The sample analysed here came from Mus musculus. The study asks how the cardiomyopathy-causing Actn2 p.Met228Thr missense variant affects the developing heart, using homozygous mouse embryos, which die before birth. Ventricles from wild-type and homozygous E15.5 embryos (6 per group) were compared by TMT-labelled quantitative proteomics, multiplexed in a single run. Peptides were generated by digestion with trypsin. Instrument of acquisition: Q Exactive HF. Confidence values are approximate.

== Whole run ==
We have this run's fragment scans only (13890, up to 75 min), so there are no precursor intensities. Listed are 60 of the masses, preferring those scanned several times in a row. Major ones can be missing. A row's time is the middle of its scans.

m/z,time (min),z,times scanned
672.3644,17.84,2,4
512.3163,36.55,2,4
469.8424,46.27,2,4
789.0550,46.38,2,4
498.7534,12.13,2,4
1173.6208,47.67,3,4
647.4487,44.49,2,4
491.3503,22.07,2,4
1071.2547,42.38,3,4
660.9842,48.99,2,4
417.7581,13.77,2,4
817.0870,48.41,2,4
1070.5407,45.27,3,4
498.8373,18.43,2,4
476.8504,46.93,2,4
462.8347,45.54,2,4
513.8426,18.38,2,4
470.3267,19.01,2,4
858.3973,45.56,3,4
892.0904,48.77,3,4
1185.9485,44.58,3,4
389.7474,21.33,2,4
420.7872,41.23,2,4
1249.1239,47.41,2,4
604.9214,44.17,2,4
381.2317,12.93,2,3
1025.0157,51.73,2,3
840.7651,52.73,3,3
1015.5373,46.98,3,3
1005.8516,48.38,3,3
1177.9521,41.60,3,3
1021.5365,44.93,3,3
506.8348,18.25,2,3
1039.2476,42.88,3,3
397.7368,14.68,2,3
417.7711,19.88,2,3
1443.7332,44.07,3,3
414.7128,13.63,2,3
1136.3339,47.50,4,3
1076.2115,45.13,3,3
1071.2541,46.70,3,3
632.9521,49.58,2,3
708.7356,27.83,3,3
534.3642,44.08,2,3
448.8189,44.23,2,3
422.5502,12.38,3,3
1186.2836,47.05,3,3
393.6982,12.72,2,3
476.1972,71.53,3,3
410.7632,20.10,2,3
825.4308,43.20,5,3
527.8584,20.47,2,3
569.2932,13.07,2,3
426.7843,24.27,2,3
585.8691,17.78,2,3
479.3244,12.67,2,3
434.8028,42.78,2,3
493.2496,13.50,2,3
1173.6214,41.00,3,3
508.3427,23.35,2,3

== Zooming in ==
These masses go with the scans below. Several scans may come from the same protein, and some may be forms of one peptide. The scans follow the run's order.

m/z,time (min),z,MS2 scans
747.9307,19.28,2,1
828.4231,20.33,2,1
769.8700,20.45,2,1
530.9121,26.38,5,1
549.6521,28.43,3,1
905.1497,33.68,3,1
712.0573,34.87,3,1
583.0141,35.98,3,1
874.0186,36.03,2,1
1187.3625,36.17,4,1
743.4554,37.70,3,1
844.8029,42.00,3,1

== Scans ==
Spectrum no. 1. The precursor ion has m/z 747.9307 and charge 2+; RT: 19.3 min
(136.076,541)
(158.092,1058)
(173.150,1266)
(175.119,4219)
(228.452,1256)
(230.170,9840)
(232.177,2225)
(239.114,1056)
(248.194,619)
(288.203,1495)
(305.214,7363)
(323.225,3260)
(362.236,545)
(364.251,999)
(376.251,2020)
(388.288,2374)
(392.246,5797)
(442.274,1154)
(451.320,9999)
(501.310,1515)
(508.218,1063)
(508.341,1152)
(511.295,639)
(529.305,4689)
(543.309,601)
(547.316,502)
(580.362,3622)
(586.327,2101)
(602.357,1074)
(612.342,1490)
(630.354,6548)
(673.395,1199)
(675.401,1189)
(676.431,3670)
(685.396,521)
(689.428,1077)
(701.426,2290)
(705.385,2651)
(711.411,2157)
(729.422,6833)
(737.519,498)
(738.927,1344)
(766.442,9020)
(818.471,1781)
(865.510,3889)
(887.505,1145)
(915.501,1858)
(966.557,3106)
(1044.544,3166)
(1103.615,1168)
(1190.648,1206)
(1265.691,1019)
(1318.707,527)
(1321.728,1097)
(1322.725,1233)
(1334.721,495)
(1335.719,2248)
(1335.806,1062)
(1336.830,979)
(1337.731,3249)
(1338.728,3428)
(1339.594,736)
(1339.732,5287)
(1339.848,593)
Peak assignments: 239.114 (int. HT), 305.214 (tag ion), 364.251 (a(1)), 392.246 (b(1)), 451.320 (y(1)), 501.310 (a(2)), 511.295 (b(2)-H2O), 529.305 (b(2)), 543.309 (y(6)-H2O^2), 580.362 (y(2)), 602.357 (a(3)), 612.342 (b(3)-H2O), 630.354 (b(3)), 701.426 (a(4)), 711.411 (b(4)-H2O), 729.422 (b(4)), 738.927 (precursor-H2O^2), 766.442 (y(3)), 865.510 (y(4)), 887.505 (a(5)), 915.501 (b(5)), 966.557 (y(5)), 1044.544 (b(6)), 1103.615 (y(6))
Matches:
#1 (tmtpro)-SHTVWEK(tmtpro) (99%)
From: Myomesin-1 (Myom1, Q62234)

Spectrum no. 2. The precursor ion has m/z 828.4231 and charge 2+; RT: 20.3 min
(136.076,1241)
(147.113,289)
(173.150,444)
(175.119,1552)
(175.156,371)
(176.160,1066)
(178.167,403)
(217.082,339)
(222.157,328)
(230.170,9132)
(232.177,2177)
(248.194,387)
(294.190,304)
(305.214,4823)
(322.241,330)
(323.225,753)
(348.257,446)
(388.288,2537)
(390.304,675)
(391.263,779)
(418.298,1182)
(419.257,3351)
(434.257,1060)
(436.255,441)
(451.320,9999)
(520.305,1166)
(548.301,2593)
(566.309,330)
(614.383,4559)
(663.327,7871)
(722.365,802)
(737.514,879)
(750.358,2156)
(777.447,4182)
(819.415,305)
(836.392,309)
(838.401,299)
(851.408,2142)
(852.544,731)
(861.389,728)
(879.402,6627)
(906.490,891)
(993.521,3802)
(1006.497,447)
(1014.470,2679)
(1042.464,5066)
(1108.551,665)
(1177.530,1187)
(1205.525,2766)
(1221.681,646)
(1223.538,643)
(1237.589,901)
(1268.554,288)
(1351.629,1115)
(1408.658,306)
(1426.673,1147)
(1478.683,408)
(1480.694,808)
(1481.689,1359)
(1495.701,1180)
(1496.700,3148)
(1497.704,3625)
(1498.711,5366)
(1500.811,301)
Peak assignments: 136.076 (imm Y), 217.082 (int. SE), 305.214 (tag ion), 391.263 (a(1)), 419.257 (b(1)), 451.320 (y(1)), 520.305 (a(2)), 548.301 (b(2)), 614.383 (y(2)), 663.327 (b(3)), 722.365 (a(4)), 750.358 (b(4)), 777.447 (y(3)), 819.415 (precursor-H2O^2), 851.408 (a(5)), 861.389 (b(5)-H2O), 879.402 (b(5)), 906.490 (y(4)), 993.521 (y(5)), 1014.470 (a(6)), 1042.464 (b(6)), 1108.551 (y(6)), 1177.530 (a(7)), 1205.525 (b(7)), 1237.589 (y(7))
Matches:
#1 (tmtpro)-NEDSEYYK(tmtpro) (99%)
From: Calsequestrin-2 (Casq2, O09161)

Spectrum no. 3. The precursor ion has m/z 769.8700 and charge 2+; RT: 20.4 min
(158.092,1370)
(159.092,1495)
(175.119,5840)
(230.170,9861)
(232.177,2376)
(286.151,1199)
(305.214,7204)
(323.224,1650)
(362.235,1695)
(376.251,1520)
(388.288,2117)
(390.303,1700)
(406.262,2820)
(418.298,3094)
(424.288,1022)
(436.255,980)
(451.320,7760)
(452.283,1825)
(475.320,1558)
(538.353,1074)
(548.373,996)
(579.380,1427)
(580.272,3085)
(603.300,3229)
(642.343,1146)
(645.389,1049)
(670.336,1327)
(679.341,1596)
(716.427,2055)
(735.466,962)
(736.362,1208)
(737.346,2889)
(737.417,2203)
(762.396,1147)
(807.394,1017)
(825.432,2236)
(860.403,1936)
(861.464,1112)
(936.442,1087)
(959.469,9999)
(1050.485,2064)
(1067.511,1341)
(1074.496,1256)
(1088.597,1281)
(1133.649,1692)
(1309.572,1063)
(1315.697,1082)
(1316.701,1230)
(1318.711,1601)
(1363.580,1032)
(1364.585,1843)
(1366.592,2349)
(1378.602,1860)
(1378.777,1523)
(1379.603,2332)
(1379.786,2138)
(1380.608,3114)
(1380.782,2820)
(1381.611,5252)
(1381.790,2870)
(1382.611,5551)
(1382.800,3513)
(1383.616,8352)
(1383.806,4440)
Peak assignments: 158.092 (y(1)-NH3), 159.092 (imm W), 175.119 (y(1)), 286.151 (y(2)-NH3), 305.214 (tag ion), 580.272 (b(2)), 603.300 (y(4)), 679.341 (b(3)), 736.362 (b(4)), 807.394 (b(5)), 860.403 (y(7)), 936.442 (b(6)), 959.469 (y(8)), 1050.485 (b(7)), 1074.496 (y(9))
Matches:
#1 (tmtpro)-C(cam)DVGAENWQR (99%)
From: Myomesin-1 (Myom1, Q62234)

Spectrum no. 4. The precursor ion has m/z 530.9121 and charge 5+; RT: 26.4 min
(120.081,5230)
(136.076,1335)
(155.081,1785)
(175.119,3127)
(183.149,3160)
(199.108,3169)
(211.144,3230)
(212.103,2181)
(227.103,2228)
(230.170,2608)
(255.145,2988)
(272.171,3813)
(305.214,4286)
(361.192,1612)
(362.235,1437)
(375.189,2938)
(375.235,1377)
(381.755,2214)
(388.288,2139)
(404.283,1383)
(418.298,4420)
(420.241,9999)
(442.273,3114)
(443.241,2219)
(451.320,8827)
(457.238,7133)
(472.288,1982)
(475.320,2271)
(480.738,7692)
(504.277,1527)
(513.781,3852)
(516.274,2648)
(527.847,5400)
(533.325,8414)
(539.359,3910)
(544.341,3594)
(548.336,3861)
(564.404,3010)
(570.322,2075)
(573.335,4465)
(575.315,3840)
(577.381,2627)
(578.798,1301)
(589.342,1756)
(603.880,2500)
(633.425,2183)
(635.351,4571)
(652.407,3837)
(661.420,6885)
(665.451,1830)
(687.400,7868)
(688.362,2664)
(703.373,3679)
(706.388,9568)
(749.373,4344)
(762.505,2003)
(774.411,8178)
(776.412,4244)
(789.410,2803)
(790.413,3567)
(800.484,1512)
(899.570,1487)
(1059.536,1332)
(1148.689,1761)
Peak assignments: 120.081 (imm F), 175.119 (y(1)), 255.145 (y(2)-NH3), 272.171 (y(2)), 305.214 (tag ion), 418.298 (b(1)), 457.238 (b(5)^2), 513.781 (b(6)^2), 539.359 (y(6)^2), 570.322 (b(7)^2), 603.880 (y(7)^2), 652.407 (y(8)^2), 776.412 (b(4))
Matches:
#1 (tmtpro)-LNEDHLLHAPEFIIK(tmtpro)PR (99%)
From: Myomesin-1 (Myom1, Q62234)

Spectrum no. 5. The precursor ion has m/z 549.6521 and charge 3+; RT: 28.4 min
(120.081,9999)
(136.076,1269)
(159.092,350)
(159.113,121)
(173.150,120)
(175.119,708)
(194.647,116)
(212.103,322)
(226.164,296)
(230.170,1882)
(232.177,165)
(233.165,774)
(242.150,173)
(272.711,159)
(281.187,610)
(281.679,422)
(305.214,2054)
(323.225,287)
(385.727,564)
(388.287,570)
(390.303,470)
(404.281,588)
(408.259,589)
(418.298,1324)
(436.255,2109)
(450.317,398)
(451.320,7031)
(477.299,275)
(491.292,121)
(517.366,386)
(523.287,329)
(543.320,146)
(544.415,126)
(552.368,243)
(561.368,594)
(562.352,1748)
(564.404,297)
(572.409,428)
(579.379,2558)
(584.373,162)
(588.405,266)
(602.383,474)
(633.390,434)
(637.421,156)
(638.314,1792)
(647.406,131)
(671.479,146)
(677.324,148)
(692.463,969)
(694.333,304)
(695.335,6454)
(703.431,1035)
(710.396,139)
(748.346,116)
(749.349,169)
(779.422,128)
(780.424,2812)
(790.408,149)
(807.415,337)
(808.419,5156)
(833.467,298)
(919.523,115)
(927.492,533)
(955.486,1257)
Peak assignments: 120.081 (imm F), 226.164 (y(1)^2), 242.150 (int. LQ), 281.679 (y(2)-NH3^2), 305.214 (tag ion), 408.259 (a(1)), 436.255 (b(1)), 451.320 (y(1)), 523.287 (b(2)), 561.368 (y(2)-H2O), 562.352 (y(2)-NH3), 579.379 (y(2)), 638.314 (b(3)), 677.324 (b(4)-H2O), 692.463 (y(3)), 695.335 (b(4)), 780.424 (a(5)), 790.408 (b(5)-H2O), 808.419 (b(5)), 927.492 (a(6)), 955.486 (b(6))
Matches:
#1 (tmtpro)-MSDGLFLQK(tmtpro) (99%)
From: Isocitrate dehydrogenase [NAD] subunit alpha, mitochondrial (Idh3a, Q9D6R2)

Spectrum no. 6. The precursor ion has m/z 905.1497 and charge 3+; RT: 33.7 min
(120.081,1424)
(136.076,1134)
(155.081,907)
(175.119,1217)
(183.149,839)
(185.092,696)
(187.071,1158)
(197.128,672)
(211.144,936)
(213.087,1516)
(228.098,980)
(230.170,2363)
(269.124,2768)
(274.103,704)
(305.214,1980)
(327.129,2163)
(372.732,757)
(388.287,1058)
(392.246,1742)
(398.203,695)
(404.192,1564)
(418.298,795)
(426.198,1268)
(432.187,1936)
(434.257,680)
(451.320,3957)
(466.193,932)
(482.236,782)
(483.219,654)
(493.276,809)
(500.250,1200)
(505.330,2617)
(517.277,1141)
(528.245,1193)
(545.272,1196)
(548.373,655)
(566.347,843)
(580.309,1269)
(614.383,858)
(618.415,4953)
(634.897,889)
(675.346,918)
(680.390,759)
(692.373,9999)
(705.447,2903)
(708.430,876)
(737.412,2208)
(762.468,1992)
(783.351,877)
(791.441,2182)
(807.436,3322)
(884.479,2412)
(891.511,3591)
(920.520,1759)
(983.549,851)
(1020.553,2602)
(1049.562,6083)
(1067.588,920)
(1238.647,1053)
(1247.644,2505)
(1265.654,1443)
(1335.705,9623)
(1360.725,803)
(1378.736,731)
Peak assignments: 136.076 (imm Y), 155.081 (int. PG), 175.119 (y(1)), 183.149 (int. LP-CO), 187.071 (int. GE), 197.128 (int. VP), 211.144 (int. LP), 269.124 (int. PGN), 274.103 (int. SGE), 305.214 (tag ion), 392.246 (b(1)), 432.187 (int. PGNY), 482.236 (y(4)), 505.330 (b(2)), 545.272 (int. PGNYL), 618.415 (b(3)), 675.346 (y(6)-NH3), 692.373 (y(6)), 705.447 (b(4)), 762.468 (b(5)), 791.441 (y(7)), 891.511 (b(6)), 1020.553 (b(7)), 1067.588 (y(9)), 1238.647 (y(11)), 1247.644 (b(10)-H2O), 1265.654 (b(10)), 1335.705 (y(12)), 1360.725 (b(11)-H2O), 1378.736 (b(11))
Matches:
#1 (tmtpro)-SLLSGEETGSLPGNYLVPIYSGR (99%)
From: Myomesin-1 (Myom1, Q62234)

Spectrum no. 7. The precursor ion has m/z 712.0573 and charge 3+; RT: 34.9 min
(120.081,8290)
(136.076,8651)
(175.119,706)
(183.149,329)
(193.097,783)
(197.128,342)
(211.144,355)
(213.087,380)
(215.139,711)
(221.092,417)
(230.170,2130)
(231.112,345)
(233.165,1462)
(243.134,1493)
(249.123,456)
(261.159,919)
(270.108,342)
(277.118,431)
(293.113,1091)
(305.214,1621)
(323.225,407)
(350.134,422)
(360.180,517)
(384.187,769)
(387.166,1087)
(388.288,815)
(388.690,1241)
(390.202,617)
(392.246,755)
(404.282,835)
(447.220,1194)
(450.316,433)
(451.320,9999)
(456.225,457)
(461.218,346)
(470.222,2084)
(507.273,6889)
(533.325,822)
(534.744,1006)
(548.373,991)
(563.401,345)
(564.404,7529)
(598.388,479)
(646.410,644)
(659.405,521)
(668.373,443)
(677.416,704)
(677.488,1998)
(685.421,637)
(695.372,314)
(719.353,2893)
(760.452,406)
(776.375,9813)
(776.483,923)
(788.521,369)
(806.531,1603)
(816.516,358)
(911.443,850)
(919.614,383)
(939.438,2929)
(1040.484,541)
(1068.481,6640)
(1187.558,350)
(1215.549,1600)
Peak assignments: 120.081 (imm F), 136.076 (imm Y), 193.097 (int. GY-CO), 213.087 (int. DP), 215.139 (int. LE-CO), 221.092 (int. GY), 233.165 (int. FL-CO), 243.134 (int. LE), 249.123 (int. EF-CO), 261.159 (int. FL), 270.108 (int. PDG), 277.118 (int. EF), 293.113 (int. YE), 305.214 (tag ion), 350.134 (int. GYE), 390.202 (int. EFL), 392.246 (b(1)), 451.320 (y(1)), 507.273 (b(2)), 564.404 (y(2)), 677.488 (y(3)), 719.353 (b(4)), 776.375 (b(5)), 788.521 (y(4)-H2O), 806.531 (y(4)), 911.443 (a(6)), 919.614 (y(5)), 939.438 (b(6)), 1040.484 (a(7)), 1068.481 (b(7)), 1187.558 (a(8)), 1215.549 (b(8))
Matches:
#1 (tmtpro)-SDPDGYEFLEILK(tmtpro) (99%)
From: Calsequestrin-2 (Casq2, O09161)

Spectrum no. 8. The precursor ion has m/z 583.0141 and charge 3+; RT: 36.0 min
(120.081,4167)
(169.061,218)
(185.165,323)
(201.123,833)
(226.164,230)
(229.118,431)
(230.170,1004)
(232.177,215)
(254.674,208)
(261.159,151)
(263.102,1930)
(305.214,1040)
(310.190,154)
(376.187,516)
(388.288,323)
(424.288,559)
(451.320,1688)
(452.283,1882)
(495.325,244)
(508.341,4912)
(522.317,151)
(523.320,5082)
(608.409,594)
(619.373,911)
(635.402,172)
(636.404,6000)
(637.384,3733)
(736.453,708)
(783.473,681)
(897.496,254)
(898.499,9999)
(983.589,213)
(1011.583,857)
Peak assignments: 120.081 (imm F), 201.123 (int. DL-CO), 226.164 (y(1)^2), 229.118 (int. DL), 254.674 (y(2)^2), 261.159 (int. LF), 263.102 (int. FD), 305.214 (tag ion), 310.190 (y(3)-H2O^2), 376.187 (int. LFD), 424.288 (a(1)), 451.320 (y(1)), 452.283 (b(1)), 495.325 (a(2)), 508.341 (y(2)), 523.320 (b(2)), 608.409 (a(3)), 619.373 (y(3)-H2O), 636.404 (b(3)), 637.384 (y(3)), 736.453 (y(4)), 783.473 (b(4)), 898.499 (b(5)), 983.589 (a(6)), 1011.583 (b(6))
Matches:
#1 (tmtpro)-FALFDLVEGK(tmtpro) (99%)
From: Myomesin-1 (Myom1, Q62234)

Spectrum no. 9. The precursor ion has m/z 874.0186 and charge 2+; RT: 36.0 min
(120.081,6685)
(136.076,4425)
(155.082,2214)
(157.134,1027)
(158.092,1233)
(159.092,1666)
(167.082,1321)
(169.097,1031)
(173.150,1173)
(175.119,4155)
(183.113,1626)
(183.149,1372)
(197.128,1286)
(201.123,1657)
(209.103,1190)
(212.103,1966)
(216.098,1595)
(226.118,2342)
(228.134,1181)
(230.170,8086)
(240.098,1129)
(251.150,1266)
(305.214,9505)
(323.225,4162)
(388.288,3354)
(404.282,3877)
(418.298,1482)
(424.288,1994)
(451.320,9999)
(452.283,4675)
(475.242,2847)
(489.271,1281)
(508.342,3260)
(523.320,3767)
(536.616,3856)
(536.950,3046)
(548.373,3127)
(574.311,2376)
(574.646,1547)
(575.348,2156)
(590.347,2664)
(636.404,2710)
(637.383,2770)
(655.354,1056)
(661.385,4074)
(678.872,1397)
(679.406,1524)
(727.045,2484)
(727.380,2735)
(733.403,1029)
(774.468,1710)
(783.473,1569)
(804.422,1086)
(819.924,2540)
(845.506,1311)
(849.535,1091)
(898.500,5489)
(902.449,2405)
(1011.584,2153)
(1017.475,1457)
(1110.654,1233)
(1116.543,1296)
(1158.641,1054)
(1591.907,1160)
The same neutral mass as scan 8, at another charge and at about the same time. The peaks in common include scan 8's b(2), b(3), b(4), b(5), b(6), y(1), y(2) and y(3).
Peak assignments: 120.081 (imm F), 305.214 (tag ion), 424.288 (a(1)), 451.320 (y(1)), 452.283 (b(1)), 489.271 (int. LFDL), 508.342 (y(2)), 523.320 (b(2)), 636.404 (b(3)), 637.383 (y(3)), 783.473 (b(4)), 849.535 (y(5)), 898.500 (b(5)), 1011.584 (b(6)), 1110.654 (b(7))
Matches:
#1 (tmtpro)-FALFDLVEGK(tmtpro) (99%)
From: Myomesin-1 (Myom1, Q62234)

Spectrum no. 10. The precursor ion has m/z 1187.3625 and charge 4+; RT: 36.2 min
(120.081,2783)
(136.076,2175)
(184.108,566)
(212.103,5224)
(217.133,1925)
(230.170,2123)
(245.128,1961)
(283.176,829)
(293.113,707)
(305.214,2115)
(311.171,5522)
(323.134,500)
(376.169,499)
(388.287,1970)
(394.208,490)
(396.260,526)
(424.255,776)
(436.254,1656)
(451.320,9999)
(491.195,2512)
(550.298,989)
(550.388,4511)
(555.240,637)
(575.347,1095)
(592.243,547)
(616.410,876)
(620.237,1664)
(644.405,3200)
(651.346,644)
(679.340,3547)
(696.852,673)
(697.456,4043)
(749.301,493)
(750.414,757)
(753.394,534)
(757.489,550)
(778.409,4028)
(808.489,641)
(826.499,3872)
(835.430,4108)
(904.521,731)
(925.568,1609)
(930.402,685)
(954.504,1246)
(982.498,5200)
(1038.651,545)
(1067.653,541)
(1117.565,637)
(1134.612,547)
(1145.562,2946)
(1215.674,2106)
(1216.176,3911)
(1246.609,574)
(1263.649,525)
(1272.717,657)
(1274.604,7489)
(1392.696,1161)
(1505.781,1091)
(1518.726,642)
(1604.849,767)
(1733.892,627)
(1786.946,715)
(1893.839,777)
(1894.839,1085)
Peak assignments: 120.081 (imm F), 136.076 (imm Y), 184.108 (int. PN-CO), 212.103 (int. PN), 217.133 (int. PF-CO), 245.128 (int. PF), 293.113 (int. YE), 305.214 (tag ion), 311.171 (int. PNV), 376.169 (int. PFM), 424.255 (int. PNVI), 436.254 (b(1)), 451.320 (y(1)), 491.195 (int. PFMD), 550.298 (b(2)), 550.388 (y(2)), 575.347 (y(7)-H2O^2), 620.237 (int. PFMDE), 644.405 (int. PNK(tmtpro)), 651.346 (a(3)), 679.340 (b(3)), 697.456 (y(3)), 749.301 (int. PYTEEE), 750.414 (a(4)), 757.489 (int. IPNK(tmtpro)), 778.409 (b(4)), 808.489 (y(4)-H2O), 826.499 (y(4)), 835.430 (b(5)), 904.521 (int. PNK(tmtpro)PY), 925.568 (y(5)), 954.504 (a(6)), 982.498 (b(6)), 1038.651 (y(6)), 1117.565 (a(7)), 1145.562 (b(7)), 1215.674 (y(15)^2), 1216.176 (y(15)^2 iso1), 1246.609 (a(8)), 1274.604 (b(8)), 1518.726 (b(10)), 1786.946 (y(12)), 1893.839 (b(13)), 1894.839 (b(13) iso1)
Matches:
#1 (tmtpro)-MNEVGFYEPFMDEPNVIPNK(tmtpro)PYTEEELVEFVK(tmtpro) (99%)
From: Calsequestrin-2 (Casq2, O09161)

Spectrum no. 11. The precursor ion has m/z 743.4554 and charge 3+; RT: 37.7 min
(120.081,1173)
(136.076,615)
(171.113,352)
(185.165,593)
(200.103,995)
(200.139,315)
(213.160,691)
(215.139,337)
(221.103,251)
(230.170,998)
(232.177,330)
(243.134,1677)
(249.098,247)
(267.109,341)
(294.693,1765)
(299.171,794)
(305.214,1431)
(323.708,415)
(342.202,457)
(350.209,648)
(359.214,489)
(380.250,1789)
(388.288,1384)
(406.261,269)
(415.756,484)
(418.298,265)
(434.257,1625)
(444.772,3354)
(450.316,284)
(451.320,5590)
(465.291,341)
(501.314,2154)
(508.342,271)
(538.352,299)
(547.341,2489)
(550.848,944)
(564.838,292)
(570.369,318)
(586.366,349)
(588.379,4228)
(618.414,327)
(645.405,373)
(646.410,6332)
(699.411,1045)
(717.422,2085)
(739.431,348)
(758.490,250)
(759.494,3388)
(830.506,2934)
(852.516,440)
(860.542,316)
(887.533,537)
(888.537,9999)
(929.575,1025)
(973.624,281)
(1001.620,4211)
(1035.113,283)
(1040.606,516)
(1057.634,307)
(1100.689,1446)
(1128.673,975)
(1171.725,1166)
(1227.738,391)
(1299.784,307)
Peak assignments: 171.113 (int. VA), 185.165 (int. IV-CO), 200.103 (int. AQ), 213.160 (int. IV), 215.139 (int. LE-CO), 243.134 (int. LE), 249.098 (int. EH-H2O), 267.109 (int. EH), 294.693 (y(2)^2), 299.171 (int. VAQ), 305.214 (tag ion), 342.202 (int. VLE), 350.209 (y(3)-H2O^2), 359.214 (y(3)^2), 406.261 (a(1)), 415.756 (y(4)^2), 434.257 (b(1)), 451.320 (y(1)), 465.291 (y(5)^2), 547.341 (b(2)), 564.838 (y(7)^2), 570.369 (y(2)-H2O), 588.379 (y(2)), 618.414 (a(3)), 646.410 (b(3)), 699.411 (y(3)-H2O), 717.422 (y(3)), 759.494 (b(4)), 830.506 (y(4)), 860.542 (a(5)), 888.537 (b(5)), 929.575 (y(5)), 973.624 (a(6)), 1001.620 (b(6)), 1040.606 (y(6)-NH3), 1057.634 (y(6)), 1100.689 (b(7)), 1128.673 (y(7)), 1171.725 (b(8)), 1227.738 (y(8)), 1299.784 (b(9))
Matches:
#1 (tmtpro)-EIVLELVAQVLEHK(tmtpro) (99%)
From: Calsequestrin-2 (Casq2, O09161)

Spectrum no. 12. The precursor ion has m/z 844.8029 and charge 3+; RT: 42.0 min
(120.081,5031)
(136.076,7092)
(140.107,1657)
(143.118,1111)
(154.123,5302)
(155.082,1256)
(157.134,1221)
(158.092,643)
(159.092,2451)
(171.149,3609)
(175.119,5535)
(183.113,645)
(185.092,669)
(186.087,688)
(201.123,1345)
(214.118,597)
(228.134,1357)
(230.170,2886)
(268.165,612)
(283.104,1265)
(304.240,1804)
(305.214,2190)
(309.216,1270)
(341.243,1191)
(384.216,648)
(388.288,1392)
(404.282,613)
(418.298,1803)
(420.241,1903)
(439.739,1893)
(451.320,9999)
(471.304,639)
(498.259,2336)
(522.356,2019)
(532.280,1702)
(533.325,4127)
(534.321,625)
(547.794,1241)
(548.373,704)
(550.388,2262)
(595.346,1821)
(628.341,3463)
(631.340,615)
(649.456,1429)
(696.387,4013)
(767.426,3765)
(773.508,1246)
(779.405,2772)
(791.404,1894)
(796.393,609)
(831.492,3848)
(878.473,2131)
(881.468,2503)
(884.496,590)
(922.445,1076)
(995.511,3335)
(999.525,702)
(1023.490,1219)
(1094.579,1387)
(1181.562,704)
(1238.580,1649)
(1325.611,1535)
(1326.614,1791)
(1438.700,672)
Peak assignments: 136.076 (imm Y), 305.214 (tag ion), 451.320 (y(1)), 534.321 (b(3)), 550.388 (y(2)), 649.456 (y(3)), 779.405 (b(5)), 878.473 (b(6))
Matches:
#1 (tmtpro)-ASAMNVQGELSAYASVVVK(tmtpro) (90%)
From: Myomesin-1 (Myom1, Q62234)

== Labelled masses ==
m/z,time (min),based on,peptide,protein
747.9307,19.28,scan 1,(tmtpro)-SHTVWEK(tmtpro),Myom1
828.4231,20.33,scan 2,(tmtpro)-NEDSEYYK(tmtpro),Casq2
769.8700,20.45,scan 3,(tmtpro)-C(cam)DVGAENWQR,Myom1
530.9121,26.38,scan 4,(tmtpro)-LNEDHLLHAPEFIIK(tmtpro)PR,Myom1
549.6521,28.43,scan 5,(tmtpro)-MSDGLFLQK(tmtpro),Idh3a
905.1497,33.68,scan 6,(tmtpro)-SLLSGEETGSLPGNYLVPIYSGR,Myom1
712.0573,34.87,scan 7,(tmtpro)-SDPDGYEFLEILK(tmtpro),Casq2
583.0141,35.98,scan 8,(tmtpro)-FALFDLVEGK(tmtpro),Myom1
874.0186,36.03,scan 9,(tmtpro)-FALFDLVEGK(tmtpro),Myom1
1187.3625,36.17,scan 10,(tmtpro)-MNEVGFYEPFMDEPNVIPNK(tmtpro)PYTEEELVEFVK(tmtpro),Casq2
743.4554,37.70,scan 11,(tmtpro)-EIVLELVAQVLEHK(tmtpro),Casq2
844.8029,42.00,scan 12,(tmtpro)-ASAMNVQGELSAYASVVVK(tmtpro),Myom1

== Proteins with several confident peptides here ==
- Scans 1, 3, 4, 6, 8, 9 and 12: 6 peptides of Myomesin-1 (Myom1, Q62234). These scans cover residues 133-155, 249-272, 333-351, 656-665 and 677-686 of its 1667 residues.
- Scans 2, 7, 10 and 11: 4 peptides of Calsequestrin-2 (Casq2, O09161). These scans cover residues 74-87, 173-180, 211-242 and 277-289 of its 415 residues.